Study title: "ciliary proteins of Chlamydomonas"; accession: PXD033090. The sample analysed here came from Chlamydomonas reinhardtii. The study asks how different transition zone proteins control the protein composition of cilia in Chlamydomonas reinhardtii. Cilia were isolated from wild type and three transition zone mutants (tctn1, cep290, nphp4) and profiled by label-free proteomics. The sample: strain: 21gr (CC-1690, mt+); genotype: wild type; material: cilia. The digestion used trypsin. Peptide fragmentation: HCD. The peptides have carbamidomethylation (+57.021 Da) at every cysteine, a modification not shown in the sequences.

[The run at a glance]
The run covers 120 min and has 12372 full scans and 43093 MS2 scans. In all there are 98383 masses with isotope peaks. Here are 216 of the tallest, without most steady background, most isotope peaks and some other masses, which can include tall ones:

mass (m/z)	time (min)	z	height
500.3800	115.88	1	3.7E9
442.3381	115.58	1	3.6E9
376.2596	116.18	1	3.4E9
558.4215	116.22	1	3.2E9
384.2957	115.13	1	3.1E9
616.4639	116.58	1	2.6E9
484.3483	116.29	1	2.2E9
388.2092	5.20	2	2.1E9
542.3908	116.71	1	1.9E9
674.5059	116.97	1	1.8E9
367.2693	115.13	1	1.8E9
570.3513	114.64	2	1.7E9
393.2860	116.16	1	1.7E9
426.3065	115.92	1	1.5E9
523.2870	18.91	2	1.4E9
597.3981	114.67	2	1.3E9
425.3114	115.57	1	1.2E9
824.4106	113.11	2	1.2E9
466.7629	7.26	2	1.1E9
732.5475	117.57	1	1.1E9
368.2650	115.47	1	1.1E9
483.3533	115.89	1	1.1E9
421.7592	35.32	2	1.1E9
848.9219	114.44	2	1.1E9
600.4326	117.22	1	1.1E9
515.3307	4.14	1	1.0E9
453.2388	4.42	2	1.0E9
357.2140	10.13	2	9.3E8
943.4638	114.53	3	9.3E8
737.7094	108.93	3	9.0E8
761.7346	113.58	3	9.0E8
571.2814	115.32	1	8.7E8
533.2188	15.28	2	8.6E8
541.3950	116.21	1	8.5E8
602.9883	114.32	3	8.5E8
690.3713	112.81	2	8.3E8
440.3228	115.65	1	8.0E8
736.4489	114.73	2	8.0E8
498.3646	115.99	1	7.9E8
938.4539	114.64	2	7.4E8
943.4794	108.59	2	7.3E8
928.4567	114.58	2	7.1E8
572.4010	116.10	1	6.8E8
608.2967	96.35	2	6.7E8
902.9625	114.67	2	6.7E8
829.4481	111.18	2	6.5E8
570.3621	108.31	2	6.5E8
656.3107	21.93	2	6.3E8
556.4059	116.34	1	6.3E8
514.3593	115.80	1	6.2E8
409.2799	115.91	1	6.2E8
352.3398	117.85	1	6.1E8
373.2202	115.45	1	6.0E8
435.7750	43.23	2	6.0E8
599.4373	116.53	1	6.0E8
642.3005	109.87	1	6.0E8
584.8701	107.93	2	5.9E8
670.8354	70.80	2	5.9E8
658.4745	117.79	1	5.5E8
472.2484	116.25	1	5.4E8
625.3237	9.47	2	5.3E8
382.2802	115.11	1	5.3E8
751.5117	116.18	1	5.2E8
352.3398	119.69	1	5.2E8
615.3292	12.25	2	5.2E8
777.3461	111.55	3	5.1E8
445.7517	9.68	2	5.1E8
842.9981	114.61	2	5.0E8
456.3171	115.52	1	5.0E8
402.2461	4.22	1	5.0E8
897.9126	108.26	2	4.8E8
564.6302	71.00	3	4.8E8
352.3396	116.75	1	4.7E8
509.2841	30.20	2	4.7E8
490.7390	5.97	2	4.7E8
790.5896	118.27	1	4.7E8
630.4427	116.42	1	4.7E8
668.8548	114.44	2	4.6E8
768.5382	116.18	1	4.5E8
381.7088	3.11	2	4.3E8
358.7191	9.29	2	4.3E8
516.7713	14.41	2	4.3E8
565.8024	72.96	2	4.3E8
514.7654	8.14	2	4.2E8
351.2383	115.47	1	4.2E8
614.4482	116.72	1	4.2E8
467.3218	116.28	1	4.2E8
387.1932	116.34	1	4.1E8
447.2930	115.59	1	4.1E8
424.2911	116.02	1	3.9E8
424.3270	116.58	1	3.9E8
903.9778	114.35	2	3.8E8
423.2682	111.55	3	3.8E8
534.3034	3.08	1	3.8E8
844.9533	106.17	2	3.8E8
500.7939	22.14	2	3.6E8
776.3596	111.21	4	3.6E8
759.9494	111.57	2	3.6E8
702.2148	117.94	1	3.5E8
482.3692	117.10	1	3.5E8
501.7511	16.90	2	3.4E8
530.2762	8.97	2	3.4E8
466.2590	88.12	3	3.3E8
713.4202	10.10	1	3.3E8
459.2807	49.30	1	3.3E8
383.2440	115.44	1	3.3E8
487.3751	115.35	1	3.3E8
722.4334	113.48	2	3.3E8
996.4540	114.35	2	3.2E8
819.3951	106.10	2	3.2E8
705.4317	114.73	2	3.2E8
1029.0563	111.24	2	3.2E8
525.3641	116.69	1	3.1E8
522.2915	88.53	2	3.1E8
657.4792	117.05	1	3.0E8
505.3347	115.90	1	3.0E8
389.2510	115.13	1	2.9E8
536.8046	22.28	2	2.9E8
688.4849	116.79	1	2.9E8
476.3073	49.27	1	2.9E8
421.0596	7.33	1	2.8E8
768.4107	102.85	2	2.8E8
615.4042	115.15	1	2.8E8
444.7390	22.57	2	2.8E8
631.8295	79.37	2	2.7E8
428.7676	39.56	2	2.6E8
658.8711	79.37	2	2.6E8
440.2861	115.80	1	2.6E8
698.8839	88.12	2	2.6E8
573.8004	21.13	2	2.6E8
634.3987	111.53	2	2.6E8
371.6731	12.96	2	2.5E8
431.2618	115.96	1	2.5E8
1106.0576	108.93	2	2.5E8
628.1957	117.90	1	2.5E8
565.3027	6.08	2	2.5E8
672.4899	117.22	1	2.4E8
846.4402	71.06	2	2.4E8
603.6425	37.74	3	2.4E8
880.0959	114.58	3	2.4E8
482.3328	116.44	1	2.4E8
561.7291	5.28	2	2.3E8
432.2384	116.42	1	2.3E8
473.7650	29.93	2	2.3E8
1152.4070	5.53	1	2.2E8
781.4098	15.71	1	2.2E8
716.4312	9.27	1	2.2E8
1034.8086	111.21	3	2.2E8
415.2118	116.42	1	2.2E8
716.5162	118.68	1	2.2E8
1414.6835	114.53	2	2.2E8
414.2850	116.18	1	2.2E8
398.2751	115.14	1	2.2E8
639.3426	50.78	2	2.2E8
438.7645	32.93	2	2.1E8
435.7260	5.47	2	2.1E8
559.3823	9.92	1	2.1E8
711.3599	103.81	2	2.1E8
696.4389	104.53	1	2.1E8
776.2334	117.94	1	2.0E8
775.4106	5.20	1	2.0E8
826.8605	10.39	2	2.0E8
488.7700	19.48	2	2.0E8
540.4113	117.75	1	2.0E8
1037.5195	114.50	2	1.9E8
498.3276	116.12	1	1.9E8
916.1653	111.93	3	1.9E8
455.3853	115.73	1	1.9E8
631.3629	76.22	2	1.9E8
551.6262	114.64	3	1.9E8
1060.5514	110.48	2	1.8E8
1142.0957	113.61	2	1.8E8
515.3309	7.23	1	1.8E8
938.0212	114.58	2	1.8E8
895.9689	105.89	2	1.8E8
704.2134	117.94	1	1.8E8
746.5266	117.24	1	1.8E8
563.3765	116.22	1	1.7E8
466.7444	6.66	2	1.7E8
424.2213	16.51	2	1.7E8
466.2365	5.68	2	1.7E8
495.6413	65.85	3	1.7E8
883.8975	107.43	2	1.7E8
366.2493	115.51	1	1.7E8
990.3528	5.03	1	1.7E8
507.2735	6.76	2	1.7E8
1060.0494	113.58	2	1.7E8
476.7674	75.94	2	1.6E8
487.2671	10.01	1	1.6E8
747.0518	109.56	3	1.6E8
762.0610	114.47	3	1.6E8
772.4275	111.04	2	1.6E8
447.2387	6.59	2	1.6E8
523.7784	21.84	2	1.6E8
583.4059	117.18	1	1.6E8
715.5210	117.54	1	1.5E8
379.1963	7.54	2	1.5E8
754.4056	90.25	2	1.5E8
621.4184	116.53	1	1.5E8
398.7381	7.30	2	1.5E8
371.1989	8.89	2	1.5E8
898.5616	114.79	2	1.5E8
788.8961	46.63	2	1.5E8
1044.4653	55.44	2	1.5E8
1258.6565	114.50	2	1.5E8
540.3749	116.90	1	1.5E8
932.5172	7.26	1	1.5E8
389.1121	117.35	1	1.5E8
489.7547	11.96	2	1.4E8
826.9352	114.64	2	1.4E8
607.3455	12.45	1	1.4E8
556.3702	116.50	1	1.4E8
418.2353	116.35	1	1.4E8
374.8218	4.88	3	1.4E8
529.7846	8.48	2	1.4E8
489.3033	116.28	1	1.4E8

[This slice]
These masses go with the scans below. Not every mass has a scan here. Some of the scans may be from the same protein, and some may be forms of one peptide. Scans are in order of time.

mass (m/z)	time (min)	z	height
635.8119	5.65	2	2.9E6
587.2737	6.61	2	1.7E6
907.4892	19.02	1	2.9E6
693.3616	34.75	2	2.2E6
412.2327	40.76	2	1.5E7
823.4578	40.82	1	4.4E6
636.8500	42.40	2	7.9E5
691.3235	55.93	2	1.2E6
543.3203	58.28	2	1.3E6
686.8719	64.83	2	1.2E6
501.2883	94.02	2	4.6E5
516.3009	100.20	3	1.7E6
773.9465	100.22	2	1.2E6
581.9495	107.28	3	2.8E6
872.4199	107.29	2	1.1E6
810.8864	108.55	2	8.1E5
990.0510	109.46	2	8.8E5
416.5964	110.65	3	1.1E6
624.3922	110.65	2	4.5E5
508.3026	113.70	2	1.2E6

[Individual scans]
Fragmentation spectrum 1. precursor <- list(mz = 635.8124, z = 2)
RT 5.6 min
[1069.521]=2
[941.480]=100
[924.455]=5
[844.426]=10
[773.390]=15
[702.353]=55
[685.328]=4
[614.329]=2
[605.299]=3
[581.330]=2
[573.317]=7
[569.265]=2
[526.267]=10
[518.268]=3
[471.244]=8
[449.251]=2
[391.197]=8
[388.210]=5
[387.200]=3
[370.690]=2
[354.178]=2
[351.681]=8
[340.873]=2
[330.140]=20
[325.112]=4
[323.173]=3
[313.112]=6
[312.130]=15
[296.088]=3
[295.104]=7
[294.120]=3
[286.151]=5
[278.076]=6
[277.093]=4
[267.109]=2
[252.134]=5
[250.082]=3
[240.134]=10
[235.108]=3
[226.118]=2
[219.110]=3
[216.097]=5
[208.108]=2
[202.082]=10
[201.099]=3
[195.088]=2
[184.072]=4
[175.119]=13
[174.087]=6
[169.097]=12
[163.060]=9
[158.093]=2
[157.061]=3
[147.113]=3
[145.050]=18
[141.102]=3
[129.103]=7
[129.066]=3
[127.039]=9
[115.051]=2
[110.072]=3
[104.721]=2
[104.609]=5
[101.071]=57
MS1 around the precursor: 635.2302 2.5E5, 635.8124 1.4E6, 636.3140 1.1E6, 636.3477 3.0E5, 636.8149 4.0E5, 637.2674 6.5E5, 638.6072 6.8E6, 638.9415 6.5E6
Ranking: {"NSQPAAPSSQQR": 0.99}
From: Uncharacterized protein (CHLRE_12g489250v5, A0A2K3D268)
Peak labels: 175.119 y1 +R | 518.268 y4 +SQQ | 605.299 y5 +S | 702.353 y6 +P | 351.681 y6^2 | 773.390 y7 +A | 387.200 y7^2 | 844.426 y8 +A | 941.480 y9 +P | 471.244 y9^2 | 202.082 b2 +NS | 330.140 b3 +Q | 569.265 b6 +PAA | 158.093 y1-NH3 | 286.151 y2-NH3 | 685.328 y6-NH3 | 924.455 y9-NH3 | 526.267 y10-H2O^2 | 184.072 b2-H2O | 312.130 b3-H2O | 313.112 b3-NH3 | 174.087 a2 | 141.102 internal PA-CO | 169.097 internal PA | 216.097 internal SQ | 226.118 internal QP | 240.134 internal PAA | 101.071 Imm-Q

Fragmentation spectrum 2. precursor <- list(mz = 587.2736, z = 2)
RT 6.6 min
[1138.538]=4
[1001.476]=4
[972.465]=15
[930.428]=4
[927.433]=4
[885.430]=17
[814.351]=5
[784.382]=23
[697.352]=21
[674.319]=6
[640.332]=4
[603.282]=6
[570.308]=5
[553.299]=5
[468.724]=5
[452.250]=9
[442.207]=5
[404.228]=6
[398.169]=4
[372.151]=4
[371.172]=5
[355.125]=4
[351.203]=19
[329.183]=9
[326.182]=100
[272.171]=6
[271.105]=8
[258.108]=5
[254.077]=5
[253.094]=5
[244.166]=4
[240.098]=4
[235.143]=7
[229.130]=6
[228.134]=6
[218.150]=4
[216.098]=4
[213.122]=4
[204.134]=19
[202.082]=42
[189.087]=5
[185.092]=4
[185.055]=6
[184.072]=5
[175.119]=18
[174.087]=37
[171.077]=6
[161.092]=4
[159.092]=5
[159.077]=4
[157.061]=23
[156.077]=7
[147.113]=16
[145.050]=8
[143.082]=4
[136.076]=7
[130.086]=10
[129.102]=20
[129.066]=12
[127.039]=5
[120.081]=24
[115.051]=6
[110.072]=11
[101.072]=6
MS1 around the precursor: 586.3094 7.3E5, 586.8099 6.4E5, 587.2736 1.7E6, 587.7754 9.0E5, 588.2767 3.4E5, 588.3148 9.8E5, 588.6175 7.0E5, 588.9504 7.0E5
Ranking: {"NSSTSGSTTFGK": 0.99}
From: Uncharacterized protein (CHLRE_12g489250v5, A0A2K3D268)
Peak labels: 147.113 y1 +K | 204.134 y2 +G | 351.203 y3 +F | 452.250 y4 +T | 553.299 y5 +T | 640.332 y6 +S | 697.352 y7 +G | 784.382 y8 +S | 885.430 y9 +T | 972.465 y10 +S | 202.082 b2 +NS | 129.102 y1-H2O | 130.086 y1-NH3 | 184.072 b2-H2O | 185.055 b2-NH3 | 271.105 b3-H2O | 372.151 b4-H2O | 174.087 a2 | 161.092 internal ST-CO | 171.077 internal ST-H2O | 189.087 internal ST | 120.081 Imm-F

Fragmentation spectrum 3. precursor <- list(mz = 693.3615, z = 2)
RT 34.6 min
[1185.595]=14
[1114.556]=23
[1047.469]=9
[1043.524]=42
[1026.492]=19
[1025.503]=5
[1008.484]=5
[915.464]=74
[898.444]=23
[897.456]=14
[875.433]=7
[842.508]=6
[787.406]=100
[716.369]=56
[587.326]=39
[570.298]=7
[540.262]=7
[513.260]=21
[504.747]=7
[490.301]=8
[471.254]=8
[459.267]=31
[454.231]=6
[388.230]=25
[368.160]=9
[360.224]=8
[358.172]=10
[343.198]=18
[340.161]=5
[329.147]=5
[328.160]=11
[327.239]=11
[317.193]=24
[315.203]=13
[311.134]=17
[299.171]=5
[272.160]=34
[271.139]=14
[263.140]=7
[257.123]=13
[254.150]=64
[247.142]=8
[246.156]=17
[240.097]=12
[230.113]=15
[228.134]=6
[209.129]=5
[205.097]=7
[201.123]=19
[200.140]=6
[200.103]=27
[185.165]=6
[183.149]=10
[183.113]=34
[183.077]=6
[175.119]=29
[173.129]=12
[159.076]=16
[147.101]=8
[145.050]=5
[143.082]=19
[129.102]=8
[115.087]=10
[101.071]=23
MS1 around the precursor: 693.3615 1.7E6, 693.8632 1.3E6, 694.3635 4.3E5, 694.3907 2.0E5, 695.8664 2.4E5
Ranking: {"LSAAQQAEQAAAAR": 0.99}
From: Uncharacterized protein (CHLRE_08g367250v5, A0A2K3DGY1)
Peak labels: 175.119 y1 +R | 246.156 y2 +A | 317.193 y3 +A | 388.230 y4 +A | 459.267 y5 +A | 587.326 y6 +Q | 716.369 y7 +E | 787.406 y8 +A | 915.464 y9 +Q | 1043.524 y10 +Q | 1114.556 y11 +A | 1185.595 y12 +A | 201.123 b2 +LS | 272.160 b3 +A | 343.198 b4 +A | 471.254 b5 +Q | 570.298 y6-NH3 | 897.456 y9-H2O | 898.444 y9-NH3 | 1025.503 y10-H2O | 1026.492 y10-NH3 | 513.260 y10-H2O^2 | 183.113 b2-H2O | 254.150 b3-H2O | 454.231 b5-NH3 | 173.129 a2 | 315.203 a4 | 115.087 internal AA-CO | 143.082 internal AA | 159.076 internal SA | 200.103 internal AQ | 230.113 internal SAA | 257.123 internal QQ | 271.139 internal AAQ | 311.134 internal QAE-H2O | 328.160 internal AQQ | 329.147 internal QAE | 358.172 internal SAAQ | 101.071 Imm-Q

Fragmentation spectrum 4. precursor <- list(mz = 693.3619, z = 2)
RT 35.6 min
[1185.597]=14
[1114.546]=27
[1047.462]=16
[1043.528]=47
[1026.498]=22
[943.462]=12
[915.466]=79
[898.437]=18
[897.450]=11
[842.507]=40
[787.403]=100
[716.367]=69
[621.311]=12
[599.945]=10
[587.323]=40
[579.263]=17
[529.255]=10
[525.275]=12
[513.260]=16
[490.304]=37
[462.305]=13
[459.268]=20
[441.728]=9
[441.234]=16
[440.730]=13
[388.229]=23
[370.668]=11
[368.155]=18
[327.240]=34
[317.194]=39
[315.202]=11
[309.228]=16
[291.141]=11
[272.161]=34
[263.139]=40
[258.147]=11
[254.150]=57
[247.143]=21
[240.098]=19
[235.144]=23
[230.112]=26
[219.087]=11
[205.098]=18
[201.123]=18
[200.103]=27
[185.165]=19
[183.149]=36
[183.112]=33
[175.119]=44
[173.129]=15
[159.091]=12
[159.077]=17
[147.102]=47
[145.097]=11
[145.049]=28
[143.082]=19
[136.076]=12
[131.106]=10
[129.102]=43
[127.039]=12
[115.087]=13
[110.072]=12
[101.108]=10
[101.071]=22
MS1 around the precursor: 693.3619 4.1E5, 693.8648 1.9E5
The same precursor as scan 3. Recurring here: scan 3's y5, y6, y7, y8, y9, y10, y11 and y12.
Ranking: {"LSAAQQAEQAAAAR": 0.99}
From: Uncharacterized protein (CHLRE_08g367250v5, A0A2K3DGY1)
Peak labels: 175.119 y1 +R | 317.194 y3 +AA | 388.229 y4 +A | 459.268 y5 +A | 587.323 y6 +Q | 716.367 y7 +E | 787.403 y8 +A | 915.466 y9 +Q | 1043.528 y10 +Q | 1114.546 y11 +A | 1185.597 y12 +A | 201.123 b2 +LS | 272.161 b3 +A | 897.450 y9-H2O | 898.437 y9-NH3 | 1026.498 y10-NH3 | 513.260 y10-H2O^2 | 183.112 b2-H2O | 254.150 b3-H2O | 173.129 a2 | 115.087 internal AA-CO | 143.082 internal AA | 159.077 internal SA | 200.103 internal AQ | 230.112 internal SAA | 101.071 Imm-Q

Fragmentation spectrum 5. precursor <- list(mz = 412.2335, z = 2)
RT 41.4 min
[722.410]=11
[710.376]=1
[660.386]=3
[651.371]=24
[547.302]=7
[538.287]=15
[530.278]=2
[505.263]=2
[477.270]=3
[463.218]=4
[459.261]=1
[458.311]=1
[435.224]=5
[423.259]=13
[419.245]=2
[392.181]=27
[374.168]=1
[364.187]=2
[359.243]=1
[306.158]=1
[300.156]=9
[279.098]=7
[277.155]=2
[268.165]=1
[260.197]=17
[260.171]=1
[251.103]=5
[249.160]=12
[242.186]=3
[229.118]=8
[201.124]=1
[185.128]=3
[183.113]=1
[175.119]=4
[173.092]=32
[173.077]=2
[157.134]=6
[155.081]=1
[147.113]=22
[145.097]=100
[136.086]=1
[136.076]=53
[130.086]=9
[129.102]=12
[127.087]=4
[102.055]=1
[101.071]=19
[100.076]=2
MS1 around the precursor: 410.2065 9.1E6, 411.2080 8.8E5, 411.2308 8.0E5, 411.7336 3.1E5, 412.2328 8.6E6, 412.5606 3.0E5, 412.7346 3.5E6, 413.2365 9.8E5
Ranking: {"TALDYIK": 0.99}
From: Flagellar associated protein 174 (CHLRE_02g105950v5, A8I439)
Peak labels: 147.113 y1 +K | 260.197 y2 +I | 423.259 y3 +Y | 538.287 y4 +D | 651.371 y5 +L | 722.410 y6 +A | 173.092 b2 +TA | 129.102 y1-H2O | 130.086 y1-NH3 | 242.186 y2-H2O | 155.081 b2-H2O | 268.165 b3-H2O | 145.097 a2 | 157.134 internal AL-CO | 185.128 internal AL | 201.124 internal LD-CO | 229.118 internal LD | 249.160 internal YI-CO | 251.103 internal DY-CO | 277.155 internal YI | 279.098 internal DY | 300.156 internal ALD | 392.181 internal LDY | 463.218 internal ALDY | 505.263 internal LDYI | 136.076 Imm-Y

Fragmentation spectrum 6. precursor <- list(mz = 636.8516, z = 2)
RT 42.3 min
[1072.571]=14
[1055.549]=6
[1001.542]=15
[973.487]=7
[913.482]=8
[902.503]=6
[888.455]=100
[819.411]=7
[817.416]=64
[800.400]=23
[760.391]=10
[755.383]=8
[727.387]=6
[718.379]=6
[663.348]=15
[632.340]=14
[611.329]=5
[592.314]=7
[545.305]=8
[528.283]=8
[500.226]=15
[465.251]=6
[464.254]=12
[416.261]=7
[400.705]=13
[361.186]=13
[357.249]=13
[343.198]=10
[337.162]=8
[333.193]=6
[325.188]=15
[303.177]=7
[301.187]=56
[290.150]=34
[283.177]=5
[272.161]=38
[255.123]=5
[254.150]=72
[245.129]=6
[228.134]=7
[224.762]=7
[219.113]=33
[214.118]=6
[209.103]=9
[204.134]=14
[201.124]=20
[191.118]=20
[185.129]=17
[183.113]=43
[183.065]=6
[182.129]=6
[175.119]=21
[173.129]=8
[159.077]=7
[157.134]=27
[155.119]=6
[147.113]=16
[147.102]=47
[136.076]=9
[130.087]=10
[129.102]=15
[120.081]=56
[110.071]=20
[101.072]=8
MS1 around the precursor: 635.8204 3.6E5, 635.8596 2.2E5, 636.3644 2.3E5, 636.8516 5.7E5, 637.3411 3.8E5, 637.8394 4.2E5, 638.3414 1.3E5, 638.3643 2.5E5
Ranking: {"LSAIAGQSELQR": 0.99}
From: Uncharacterized protein (CHLRE_12g489250v5, A0A2K3D268)
Peak labels: 175.119 y1 +R | 303.177 y2 +Q | 416.261 y3 +L | 545.305 y4 +E | 632.340 y5 +S | 760.391 y6 +Q | 817.416 y7 +G | 888.455 y8 +A | 1001.542 y9 +I | 1072.571 y10 +A | 201.124 b2 +LS | 272.161 b3 +A | 528.283 y4-NH3 | 800.400 y7-NH3 | 400.705 y7-NH3^2 | 1055.549 y10-NH3 | 183.113 b2-H2O | 254.150 b3-H2O | 173.129 a2 | 157.134 internal AI-CO | 159.077 internal SA | 185.129 internal AI | 343.198 internal SAIA | 101.072 Imm-Q
Likely also present: FAAAIHAQYPGK (2+, m/z 637.34): 147.113 y1 | 204.134 y2 | 219.113 b2 | 290.150 b3 | 301.187 y3 | 361.186 b4 | 464.254 y4 | 592.314 y5 | 611.329 b6 | 663.348 y6 | 973.487 b9

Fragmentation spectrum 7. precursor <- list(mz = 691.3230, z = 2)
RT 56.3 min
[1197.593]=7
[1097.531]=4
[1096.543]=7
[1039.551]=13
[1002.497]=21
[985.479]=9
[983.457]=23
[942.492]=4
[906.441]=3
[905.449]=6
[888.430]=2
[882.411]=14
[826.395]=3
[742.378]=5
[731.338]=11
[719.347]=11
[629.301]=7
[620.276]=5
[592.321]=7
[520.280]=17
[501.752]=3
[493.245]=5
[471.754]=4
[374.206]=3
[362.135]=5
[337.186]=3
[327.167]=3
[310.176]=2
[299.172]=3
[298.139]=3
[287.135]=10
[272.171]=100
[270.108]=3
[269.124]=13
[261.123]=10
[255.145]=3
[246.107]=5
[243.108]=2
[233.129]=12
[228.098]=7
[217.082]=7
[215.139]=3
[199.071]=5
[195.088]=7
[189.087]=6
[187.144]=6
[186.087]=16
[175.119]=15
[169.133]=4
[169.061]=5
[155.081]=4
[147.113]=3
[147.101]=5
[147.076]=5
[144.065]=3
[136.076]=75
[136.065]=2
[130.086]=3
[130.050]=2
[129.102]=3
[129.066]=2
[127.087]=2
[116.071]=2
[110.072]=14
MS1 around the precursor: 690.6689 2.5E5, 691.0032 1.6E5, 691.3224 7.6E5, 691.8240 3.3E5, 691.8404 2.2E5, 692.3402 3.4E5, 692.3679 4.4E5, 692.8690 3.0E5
Ranking: {"DTYPYLNQDPR": 0.99}
From: Uncharacterized protein (CHLRE_08g367250v5, A0A2K3DGY1)
Peak labels: 175.119 y1 +R | 272.171 y2 +P | 629.301 y5 +NQD | 742.378 y6 +L | 905.449 y7 +Y | 1002.497 y8 +P | 501.752 y8^2 | 217.082 b2 +DT | 255.145 y2-NH3 | 888.430 y7-NH3 | 985.479 y8-NH3 | 493.245 y8-NH3^2 | 199.071 b2-H2O | 362.135 b3-H2O | 189.087 a2 | 233.129 internal YP-CO | 243.108 internal NQ | 261.123 internal YP | 374.206 internal PYL | 731.338 internal PYLNQD | 136.076 Imm-Y

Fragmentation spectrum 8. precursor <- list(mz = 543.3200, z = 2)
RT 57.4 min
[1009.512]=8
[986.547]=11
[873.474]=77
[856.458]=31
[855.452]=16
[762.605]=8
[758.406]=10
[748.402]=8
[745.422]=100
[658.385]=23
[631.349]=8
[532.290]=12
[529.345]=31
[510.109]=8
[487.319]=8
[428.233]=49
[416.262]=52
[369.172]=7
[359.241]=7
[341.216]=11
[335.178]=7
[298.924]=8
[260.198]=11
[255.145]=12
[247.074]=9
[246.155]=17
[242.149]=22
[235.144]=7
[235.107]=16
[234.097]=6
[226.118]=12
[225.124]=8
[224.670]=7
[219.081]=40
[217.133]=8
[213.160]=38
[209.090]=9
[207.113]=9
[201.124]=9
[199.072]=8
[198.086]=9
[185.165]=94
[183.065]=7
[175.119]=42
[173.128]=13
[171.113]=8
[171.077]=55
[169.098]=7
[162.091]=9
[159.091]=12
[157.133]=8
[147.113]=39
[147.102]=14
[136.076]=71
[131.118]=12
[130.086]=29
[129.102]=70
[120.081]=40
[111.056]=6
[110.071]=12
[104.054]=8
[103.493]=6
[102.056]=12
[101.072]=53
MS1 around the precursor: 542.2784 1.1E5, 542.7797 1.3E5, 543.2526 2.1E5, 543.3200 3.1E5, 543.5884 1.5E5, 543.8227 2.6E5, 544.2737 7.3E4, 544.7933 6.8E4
Ranking: {"VLQSELGLAR": 0.99}
From: Uncharacterized protein (CHLRE_08g367250v5, A0A2K3DGY1)
Peak labels: 175.119 y1 +R | 246.155 y2 +A | 359.241 y3 +L | 416.262 y4 +G | 529.345 y5 +L | 658.385 y6 +E | 745.422 y7 +S | 873.474 y8 +Q | 213.160 b2 +VL | 341.216 b3 +Q | 856.458 y8-NH3 | 428.233 y8-H2O^2 | 185.165 a2 | 171.113 internal LG | 242.149 internal LQ | 101.072 Imm-Q | 102.056 Imm-E

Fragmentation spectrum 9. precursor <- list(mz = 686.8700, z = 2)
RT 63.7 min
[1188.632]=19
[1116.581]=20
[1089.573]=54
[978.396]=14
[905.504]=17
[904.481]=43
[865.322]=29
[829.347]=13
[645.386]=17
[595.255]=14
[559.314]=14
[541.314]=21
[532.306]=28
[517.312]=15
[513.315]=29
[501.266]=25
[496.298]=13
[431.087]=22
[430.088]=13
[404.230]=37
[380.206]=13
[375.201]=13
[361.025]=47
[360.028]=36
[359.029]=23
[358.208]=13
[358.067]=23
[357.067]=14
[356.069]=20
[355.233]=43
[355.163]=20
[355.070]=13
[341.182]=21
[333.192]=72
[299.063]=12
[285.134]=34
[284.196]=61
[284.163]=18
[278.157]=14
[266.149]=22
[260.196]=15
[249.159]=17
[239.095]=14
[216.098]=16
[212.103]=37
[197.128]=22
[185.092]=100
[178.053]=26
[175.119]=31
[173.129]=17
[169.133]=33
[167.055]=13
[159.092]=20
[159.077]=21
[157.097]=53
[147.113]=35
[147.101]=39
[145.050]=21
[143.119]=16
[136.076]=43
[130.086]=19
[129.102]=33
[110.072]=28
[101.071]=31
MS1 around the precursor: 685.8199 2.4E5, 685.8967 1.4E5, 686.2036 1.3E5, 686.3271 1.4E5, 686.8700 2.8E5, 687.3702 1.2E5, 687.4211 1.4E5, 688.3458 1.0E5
Ranking: {"SPVGQGAMLGSQLK": 0.99}
From: Uncharacterized protein (CHLRE_12g489250v5, A0A2K3D268)
Peak labels: 147.113 y1 +K | 260.196 y2 +L | 532.306 y5 +GSQ | 645.386 y6 +L | 904.481 y9 +GAM | 1089.573 y11 +GQ | 1188.632 y12 +V | 185.092 b2 +SP | 284.163 b3 +V | 341.182 b4 +G | 129.102 y1-H2O | 130.086 y1-NH3 | 380.206 y7-NH3^2 | 266.149 b3-H2O | 157.097 a2 | 101.071 Imm-Q

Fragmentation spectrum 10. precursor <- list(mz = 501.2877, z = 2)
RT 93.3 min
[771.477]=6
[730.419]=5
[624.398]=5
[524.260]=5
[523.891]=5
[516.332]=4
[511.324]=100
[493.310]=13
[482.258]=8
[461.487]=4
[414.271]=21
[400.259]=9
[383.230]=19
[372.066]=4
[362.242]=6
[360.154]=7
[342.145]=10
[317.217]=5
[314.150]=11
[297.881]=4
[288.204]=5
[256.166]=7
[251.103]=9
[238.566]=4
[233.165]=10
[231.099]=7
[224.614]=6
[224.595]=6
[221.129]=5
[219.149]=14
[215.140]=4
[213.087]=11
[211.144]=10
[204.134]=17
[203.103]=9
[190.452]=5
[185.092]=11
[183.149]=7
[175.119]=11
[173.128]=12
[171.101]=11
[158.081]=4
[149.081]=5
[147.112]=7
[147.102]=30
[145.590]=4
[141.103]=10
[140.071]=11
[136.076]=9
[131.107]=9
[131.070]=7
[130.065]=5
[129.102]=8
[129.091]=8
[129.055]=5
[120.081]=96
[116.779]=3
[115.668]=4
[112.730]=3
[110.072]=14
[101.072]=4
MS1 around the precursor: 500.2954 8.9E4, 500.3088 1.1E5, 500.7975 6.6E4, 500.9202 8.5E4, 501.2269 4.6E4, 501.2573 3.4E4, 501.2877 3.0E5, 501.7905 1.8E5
Ranking: {"ETFLPPLGK": 0.99}
From: Uncharacterized protein (CHLRE_12g489250v5, A0A2K3D268)
Peak labels: 147.112 y1 +K | 204.134 y2 +G | 317.217 y3 +L | 414.271 y4 +P | 511.324 y5 +P | 256.166 y5^2 | 624.398 y6 +L | 771.477 y7 +F | 231.099 b2 +ET | 129.102 y1-H2O | 213.087 b2-H2O | 360.154 b3-H2O | 203.103 a2 | 183.149 internal LP-CO | 211.144 internal LP | 120.081 Imm-F

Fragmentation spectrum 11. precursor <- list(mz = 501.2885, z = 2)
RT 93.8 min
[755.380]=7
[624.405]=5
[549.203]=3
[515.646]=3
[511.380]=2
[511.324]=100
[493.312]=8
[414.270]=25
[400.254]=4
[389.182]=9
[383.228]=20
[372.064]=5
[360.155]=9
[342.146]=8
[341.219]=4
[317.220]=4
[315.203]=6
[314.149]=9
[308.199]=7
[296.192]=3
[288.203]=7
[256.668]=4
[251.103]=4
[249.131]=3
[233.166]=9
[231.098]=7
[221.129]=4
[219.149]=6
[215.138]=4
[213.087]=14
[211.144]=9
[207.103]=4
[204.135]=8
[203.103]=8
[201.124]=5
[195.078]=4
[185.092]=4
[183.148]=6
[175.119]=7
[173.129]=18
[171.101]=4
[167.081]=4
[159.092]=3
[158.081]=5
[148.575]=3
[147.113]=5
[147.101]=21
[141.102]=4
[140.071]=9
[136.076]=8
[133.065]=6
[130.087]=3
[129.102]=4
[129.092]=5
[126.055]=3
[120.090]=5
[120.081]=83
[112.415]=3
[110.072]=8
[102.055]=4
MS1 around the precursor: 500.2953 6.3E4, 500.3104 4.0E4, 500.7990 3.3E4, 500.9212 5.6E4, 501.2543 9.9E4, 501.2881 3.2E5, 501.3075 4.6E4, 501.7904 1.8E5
The same precursor as scan 10. Shared peaks include that scan's b2, y1, y2, y3, y4, y5 and y6.
Ranking: {"ETFLPPLGK": 0.99}
From: Uncharacterized protein (CHLRE_12g489250v5, A0A2K3D268)
Peak labels: 147.113 y1 +K | 204.135 y2 +G | 317.220 y3 +L | 414.270 y4 +P | 511.324 y5 +P | 624.405 y6 +L | 231.098 b2 +ET | 129.102 y1-H2O | 130.087 y1-NH3 | 213.087 b2-H2O | 360.155 b3-H2O | 102.055 a1 | 203.103 a2 | 183.148 internal LP-CO | 211.144 internal LP | 308.199 internal LPP | 120.081 Imm-F

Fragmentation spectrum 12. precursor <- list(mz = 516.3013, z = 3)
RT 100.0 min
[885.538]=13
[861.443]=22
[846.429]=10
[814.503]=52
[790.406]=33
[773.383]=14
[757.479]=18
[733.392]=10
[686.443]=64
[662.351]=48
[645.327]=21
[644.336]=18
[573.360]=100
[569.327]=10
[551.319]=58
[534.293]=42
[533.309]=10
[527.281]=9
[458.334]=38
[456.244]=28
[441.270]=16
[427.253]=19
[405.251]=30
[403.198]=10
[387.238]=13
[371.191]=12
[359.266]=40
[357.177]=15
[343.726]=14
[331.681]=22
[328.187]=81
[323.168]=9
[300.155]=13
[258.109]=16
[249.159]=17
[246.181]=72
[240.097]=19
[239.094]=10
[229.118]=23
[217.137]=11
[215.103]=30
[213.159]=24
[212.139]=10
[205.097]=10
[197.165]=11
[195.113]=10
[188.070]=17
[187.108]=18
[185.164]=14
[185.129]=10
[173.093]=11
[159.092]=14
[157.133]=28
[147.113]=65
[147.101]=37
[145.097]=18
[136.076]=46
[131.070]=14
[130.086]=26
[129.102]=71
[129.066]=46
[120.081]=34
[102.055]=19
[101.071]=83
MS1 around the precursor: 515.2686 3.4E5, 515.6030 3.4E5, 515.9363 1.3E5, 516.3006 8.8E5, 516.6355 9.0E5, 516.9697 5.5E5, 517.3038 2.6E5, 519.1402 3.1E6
Ranking: {"KYLEQAGAIDVLVK": 0.99}
From: Flagellar associated protein 174 (CHLRE_02g105950v5, A8I439)
Peak labels: 147.113 y1 +K | 246.181 y2 +V | 359.266 y3 +L | 458.334 y4 +V | 573.360 y5 +D | 686.443 y6 +I | 343.726 y6^2 | 757.479 y7 +A | 814.503 y8 +G | 885.538 y9 +A | 405.251 b3 +KYL | 534.293 b4 +E | 662.351 b5 +Q | 331.681 b5^2 | 733.392 b6 +A | 790.406 b7 +G | 861.443 b8 +A | 129.102 y1-H2O | 130.086 y1-NH3 | 387.238 b3-H2O | 644.336 b5-H2O | 645.327 b5-NH3 | 323.168 b5-NH3^2 | 773.383 b7-NH3 | 129.066 internal AG | 157.133 internal AI-CO | 185.129 internal AI | 185.164 internal VL-CO | 187.108 internal DV-CO | 213.159 internal VL | 215.103 internal DV | 229.118 internal ID | 240.097 internal EQ-H2O | 258.109 internal EQ | 300.155 internal AID | 328.187 internal IDV | 357.177 internal GAID | 371.191 internal LEQ | 427.253 internal DVLV | 441.270 internal IDVL | 101.071 Imm-Q | 102.055 Imm-E | 136.076 Imm-Y

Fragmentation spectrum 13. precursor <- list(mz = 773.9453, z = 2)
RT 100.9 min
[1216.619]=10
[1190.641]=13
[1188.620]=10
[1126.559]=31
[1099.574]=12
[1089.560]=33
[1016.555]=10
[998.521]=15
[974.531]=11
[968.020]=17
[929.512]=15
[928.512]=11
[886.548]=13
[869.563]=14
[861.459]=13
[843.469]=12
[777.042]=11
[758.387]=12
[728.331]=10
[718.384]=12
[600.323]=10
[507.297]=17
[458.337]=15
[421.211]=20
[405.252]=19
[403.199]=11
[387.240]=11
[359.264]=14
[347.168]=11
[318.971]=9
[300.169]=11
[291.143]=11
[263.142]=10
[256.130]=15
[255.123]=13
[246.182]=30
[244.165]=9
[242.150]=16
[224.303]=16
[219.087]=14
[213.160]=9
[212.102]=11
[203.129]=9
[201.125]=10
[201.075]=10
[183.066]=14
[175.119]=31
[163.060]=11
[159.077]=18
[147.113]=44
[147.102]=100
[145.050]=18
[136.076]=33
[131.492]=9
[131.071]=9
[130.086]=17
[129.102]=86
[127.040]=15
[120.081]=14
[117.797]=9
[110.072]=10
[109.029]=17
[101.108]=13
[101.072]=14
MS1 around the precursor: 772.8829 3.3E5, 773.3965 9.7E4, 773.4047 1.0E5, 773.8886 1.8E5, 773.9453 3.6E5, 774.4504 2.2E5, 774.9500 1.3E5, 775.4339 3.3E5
Same neutral mass as scan 12, at another charge. Shared peaks include that scan's b3, b8, y1, y2, y3 and y4.
Ranking: {"KYLEQAGAIDVLVK": 0.99}
From: Flagellar associated protein 174 (CHLRE_02g105950v5, A8I439)
Peak labels: 147.113 y1 +K | 246.182 y2 +V | 359.264 y3 +L | 458.337 y4 +V | 507.297 y10^2 | 405.252 b3 +KYL | 861.459 b8 | 974.531 b9 +I | 1089.560 b10 +D | 1188.620 b11 +V | 129.102 y1-H2O | 130.086 y1-NH3 | 387.240 b3-H2O | 101.108 a1 | 242.150 internal GAI | 101.072 Imm-Q | 136.076 Imm-Y

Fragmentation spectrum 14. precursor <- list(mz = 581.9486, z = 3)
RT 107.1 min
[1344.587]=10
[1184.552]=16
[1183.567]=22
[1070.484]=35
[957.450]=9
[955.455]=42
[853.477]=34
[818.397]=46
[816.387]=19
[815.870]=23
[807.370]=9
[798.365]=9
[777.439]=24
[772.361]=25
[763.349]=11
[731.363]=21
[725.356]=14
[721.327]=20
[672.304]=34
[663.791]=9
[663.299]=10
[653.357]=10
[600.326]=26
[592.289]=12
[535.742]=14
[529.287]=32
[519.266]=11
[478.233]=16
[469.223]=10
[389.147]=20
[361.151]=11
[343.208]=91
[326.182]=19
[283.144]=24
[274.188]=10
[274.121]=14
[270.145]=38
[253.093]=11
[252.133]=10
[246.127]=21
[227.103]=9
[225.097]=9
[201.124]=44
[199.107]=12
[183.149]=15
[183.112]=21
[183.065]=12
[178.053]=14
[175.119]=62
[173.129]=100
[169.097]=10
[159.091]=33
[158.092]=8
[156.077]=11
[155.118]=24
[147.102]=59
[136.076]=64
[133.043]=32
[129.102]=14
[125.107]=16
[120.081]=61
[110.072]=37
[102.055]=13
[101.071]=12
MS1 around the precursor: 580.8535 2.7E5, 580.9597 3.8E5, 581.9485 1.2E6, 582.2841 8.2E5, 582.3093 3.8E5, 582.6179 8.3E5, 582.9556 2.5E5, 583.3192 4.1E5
Ranking: {"LSSLCLDHSMAWPAR": 0.99}
From: Uncharacterized protein (CHLRE_08g367250v5, A0A2K3DGY1)
Peak labels: 175.119 y1 +R | 343.208 y3 +PA | 529.287 y4 +W | 600.326 y5 +A | 731.363 y6 +M | 818.397 y7 +S | 955.455 y8 +H | 478.233 y8^2 | 1070.484 y9 +D | 535.742 y9^2 | 1183.567 y10 +L | 592.289 y10^2 | 672.304 y11^2 +C | 772.361 y13^2 +SL | 815.870 y14^2 +S | 201.124 b2 +LS | 158.092 y1-NH3 | 326.182 y3-NH3 | 469.223 y8-H2O^2 | 663.299 y11-H2O^2 | 663.791 y11-NH3^2 | 763.349 y13-H2O^2 | 807.370 y14-NH3^2 | 183.112 b2-H2O | 270.145 b3-H2O | 173.129 a2 | 169.097 internal PA | 225.097 internal HS | 246.127 internal LC-CO | 253.093 internal DH | 274.121 internal LC | 361.151 internal SLC | 389.147 internal CLD | 110.072 Imm-H | 133.043 Imm-C(cam) | 159.091 Imm-W

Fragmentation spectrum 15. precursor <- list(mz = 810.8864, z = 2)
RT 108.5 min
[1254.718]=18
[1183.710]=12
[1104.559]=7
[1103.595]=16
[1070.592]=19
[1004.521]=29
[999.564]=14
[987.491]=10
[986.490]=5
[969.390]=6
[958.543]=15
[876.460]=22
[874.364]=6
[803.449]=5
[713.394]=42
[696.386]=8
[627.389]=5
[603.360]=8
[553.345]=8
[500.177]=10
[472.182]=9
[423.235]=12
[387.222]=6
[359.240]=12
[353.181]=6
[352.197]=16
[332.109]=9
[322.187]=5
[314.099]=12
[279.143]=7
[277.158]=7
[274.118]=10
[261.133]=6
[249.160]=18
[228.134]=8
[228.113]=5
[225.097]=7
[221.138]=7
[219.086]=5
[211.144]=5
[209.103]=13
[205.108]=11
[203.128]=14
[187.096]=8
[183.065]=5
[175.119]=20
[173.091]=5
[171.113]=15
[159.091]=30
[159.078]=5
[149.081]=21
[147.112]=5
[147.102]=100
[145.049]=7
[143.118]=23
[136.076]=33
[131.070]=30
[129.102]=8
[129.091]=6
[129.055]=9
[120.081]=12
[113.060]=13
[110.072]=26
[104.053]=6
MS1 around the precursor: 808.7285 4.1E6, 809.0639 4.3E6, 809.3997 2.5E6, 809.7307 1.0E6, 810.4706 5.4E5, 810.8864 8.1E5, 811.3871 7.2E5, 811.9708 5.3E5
Ranking: {"EDSWVQYPAADLAR": 0.98}
From: Uncharacterized protein (CHLRE_12g489250v5, A0A2K3D268)
Peak labels: 175.119 y1 +R | 359.240 y3 +LA | 713.394 y7 | 876.460 y8 +Y | 1004.521 y9 +Q | 1103.595 y10 +V | 332.109 b3 +EDS | 987.491 y9-NH3 | 314.099 b3-H2O | 500.177 b4-H2O | 136.076 Imm-Y | 159.091 Imm-W

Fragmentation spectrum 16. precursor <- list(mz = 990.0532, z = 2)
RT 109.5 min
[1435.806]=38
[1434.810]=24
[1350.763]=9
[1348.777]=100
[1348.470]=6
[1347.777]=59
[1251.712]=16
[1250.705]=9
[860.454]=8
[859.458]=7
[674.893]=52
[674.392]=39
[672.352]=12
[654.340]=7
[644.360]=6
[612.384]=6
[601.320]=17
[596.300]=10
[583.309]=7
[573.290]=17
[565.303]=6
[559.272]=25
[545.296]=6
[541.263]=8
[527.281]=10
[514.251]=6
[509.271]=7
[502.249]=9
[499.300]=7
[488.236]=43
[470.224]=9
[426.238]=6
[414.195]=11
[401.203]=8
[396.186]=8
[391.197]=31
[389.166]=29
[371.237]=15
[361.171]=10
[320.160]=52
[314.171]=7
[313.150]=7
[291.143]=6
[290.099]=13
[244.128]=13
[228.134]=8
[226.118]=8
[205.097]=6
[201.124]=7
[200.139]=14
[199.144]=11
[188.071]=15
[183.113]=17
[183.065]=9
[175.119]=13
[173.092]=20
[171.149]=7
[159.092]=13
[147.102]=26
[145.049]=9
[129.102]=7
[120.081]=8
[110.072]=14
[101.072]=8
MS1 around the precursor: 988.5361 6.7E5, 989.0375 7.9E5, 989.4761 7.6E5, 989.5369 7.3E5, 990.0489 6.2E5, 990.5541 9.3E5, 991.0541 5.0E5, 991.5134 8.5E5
Ranking: {"TAATSLSPPASQAALLQPVR": 0.90}
From: Uncharacterized protein (CHLRE_12g489250v5, A0A2K3D268)
Peak labels: 175.119 y1 +R | 371.237 y3 +PV | 499.300 y4 +Q | 612.384 y5 +L | 1347.777 y13 | 674.392 y13^2 | 1434.810 y14 +S | 173.092 b2 +TA | 244.128 b3 +A | 545.296 b6 +TSL | 226.118 b3-H2O | 414.195 b5-H2O | 527.281 b6-H2O | 101.072 Imm-Q | 674.893 y13^2+i | 1435.806 y14+i

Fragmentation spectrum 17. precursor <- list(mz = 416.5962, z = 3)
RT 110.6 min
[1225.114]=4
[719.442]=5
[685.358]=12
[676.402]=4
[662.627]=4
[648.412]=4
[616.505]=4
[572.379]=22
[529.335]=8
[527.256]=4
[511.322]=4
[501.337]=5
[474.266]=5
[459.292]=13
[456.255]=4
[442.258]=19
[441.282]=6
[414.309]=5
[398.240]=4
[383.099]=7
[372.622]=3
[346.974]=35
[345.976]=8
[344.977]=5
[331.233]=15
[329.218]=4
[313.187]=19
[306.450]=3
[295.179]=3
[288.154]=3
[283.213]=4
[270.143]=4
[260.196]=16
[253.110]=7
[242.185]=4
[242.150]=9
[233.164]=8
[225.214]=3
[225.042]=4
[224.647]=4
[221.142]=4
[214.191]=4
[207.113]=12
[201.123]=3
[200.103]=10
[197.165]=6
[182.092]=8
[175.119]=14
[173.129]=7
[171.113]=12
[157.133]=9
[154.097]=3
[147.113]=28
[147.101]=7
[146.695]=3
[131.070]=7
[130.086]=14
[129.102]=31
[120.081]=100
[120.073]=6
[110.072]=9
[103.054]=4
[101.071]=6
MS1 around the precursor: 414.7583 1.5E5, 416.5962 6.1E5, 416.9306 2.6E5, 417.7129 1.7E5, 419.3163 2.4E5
Ranking: {"KISISFLQAIK": 0.99}
From: Uncharacterized protein (CHLRE_08g367250v5, A0A2K3DGY1)
Peak labels: 147.113 y1 +K | 260.196 y2 +I | 331.233 y3 +A | 459.292 y4 +Q | 572.379 y5 +L | 719.442 y6 +F | 242.185 b2 +KI | 329.218 b3 +S | 529.335 b5 +IS | 676.402 b6 +F | 129.102 y1-H2O | 130.086 y1-NH3 | 441.282 y4-H2O | 511.322 b5-H2O | 214.191 a2 | 501.337 a5 | 173.129 internal IS-CO | 200.103 internal QA | 201.123 internal IS | 242.150 internal LQ | 270.143 internal SIS-H2O | 288.154 internal SIS | 313.187 internal LQA | 101.071 Imm-Q | 120.081 Imm-F

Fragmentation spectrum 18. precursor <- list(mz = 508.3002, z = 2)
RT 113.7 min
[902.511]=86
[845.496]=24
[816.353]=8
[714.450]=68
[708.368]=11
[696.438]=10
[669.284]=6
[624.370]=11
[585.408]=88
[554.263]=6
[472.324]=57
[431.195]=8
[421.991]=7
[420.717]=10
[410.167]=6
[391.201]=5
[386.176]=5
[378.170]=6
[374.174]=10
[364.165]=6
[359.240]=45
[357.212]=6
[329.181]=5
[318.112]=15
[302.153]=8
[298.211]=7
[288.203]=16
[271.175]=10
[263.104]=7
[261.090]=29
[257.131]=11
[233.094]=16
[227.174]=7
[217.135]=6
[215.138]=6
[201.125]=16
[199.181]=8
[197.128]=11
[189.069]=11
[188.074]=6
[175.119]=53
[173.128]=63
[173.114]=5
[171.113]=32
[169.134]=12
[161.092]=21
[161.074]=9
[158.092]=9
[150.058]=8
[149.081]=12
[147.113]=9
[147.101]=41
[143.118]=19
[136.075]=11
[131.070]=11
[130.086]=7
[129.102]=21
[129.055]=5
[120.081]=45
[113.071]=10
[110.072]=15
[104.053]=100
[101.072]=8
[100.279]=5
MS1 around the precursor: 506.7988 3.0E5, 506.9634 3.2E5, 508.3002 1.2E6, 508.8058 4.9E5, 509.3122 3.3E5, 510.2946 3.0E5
Ranking: {"LGMELLALR": 0.90}
From: Uncharacterized protein (CHLRE_12g489250v5, A0A2K3D268)
Peak labels: 175.119 y1 +R | 288.203 y2 +L | 359.240 y3 +A | 472.324 y4 +L | 585.408 y5 +L | 714.450 y6 +E | 845.496 y7 +M | 902.511 y8 +G | 171.113 b2 +LG | 302.153 b3 +M | 431.195 b4 +E | 158.092 y1-NH3 | 271.175 y2-NH3 | 696.438 y6-H2O | 143.118 a2 | 161.074 internal GM-CO | 189.069 internal GM | 199.181 internal LL-CO | 227.174 internal LL | 233.094 internal ME-CO | 261.090 internal ME | 298.211 internal LLA | 318.112 internal GME | 374.174 internal MEL | 104.053 Imm-M

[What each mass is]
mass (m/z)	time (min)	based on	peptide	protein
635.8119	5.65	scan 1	NSQPAAPSSQQR	Uncharacterized protein (A0A2K3D268)
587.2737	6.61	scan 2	NSSTSGSTTFGK	Uncharacterized protein (A0A2K3D268)
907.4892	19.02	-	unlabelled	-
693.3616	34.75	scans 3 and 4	LSAAQQAEQAAAAR	Uncharacterized protein (A0A2K3DGY1)
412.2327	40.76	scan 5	TALDYIK	Flagellar associated protein 174 (A8I439)
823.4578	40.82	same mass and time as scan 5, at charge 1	TALDYIK	Flagellar associated protein 174 (A8I439)
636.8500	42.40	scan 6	LSAIAGQSELQR	Uncharacterized protein (A0A2K3D268)
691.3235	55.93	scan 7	DTYPYLNQDPR	Uncharacterized protein (A0A2K3DGY1)
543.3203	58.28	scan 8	VLQSELGLAR	Uncharacterized protein (A0A2K3DGY1)
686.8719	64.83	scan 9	SPVGQGAMLGSQLK	Uncharacterized protein (A0A2K3D268)
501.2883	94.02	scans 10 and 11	ETFLPPLGK	Uncharacterized protein (A0A2K3D268)
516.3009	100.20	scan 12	KYLEQAGAIDVLVK	Flagellar associated protein 174 (A8I439)
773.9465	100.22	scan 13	KYLEQAGAIDVLVK	Flagellar associated protein 174 (A8I439)
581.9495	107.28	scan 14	LSSLCLDHSMAWPAR	Uncharacterized protein (A0A2K3DGY1)
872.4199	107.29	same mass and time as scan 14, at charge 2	LSSLCLDHSMAWPAR	Uncharacterized protein (A0A2K3DGY1)
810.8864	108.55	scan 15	EDSWVQYPAADLAR	Uncharacterized protein (A0A2K3D268)
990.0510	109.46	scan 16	TAATSLSPPASQAALLQPVR	Uncharacterized protein (A0A2K3D268)
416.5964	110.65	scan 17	KISISFLQAIK	Uncharacterized protein (A0A2K3DGY1)
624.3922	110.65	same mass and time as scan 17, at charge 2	KISISFLQAIK	Uncharacterized protein (A0A2K3DGY1)
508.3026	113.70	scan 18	LGMELLALR	Uncharacterized protein (A0A2K3D268)

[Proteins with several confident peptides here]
- Scans 1, 2, 6, 9, 10, 11, 15, 16 and 18: 8 peptides of Uncharacterized protein (CHLRE_12g489250v5, A0A2K3D268). These scans cover residues 51-59, 92-105, 195-206, 505-516, 1088-1107, 1748-1761, 1877-1888 and 1909-1917 of its 1924 residues.
- Scans 3, 4, 7, 8, 14 and 17: 5 peptides of Uncharacterized protein (CHLRE_08g367250v5, A0A2K3DGY1). These scans cover residues 1388-1401, 1427-1441, 1478-1488 and 1595-1615 of its 1631 residues.
- Scans 5, 12 and 13: 2 peptides of Flagellar associated protein 174 (CHLRE_02g105950v5, A8I439). These scans cover residues 11-24 and 38-44 of its 93 residues.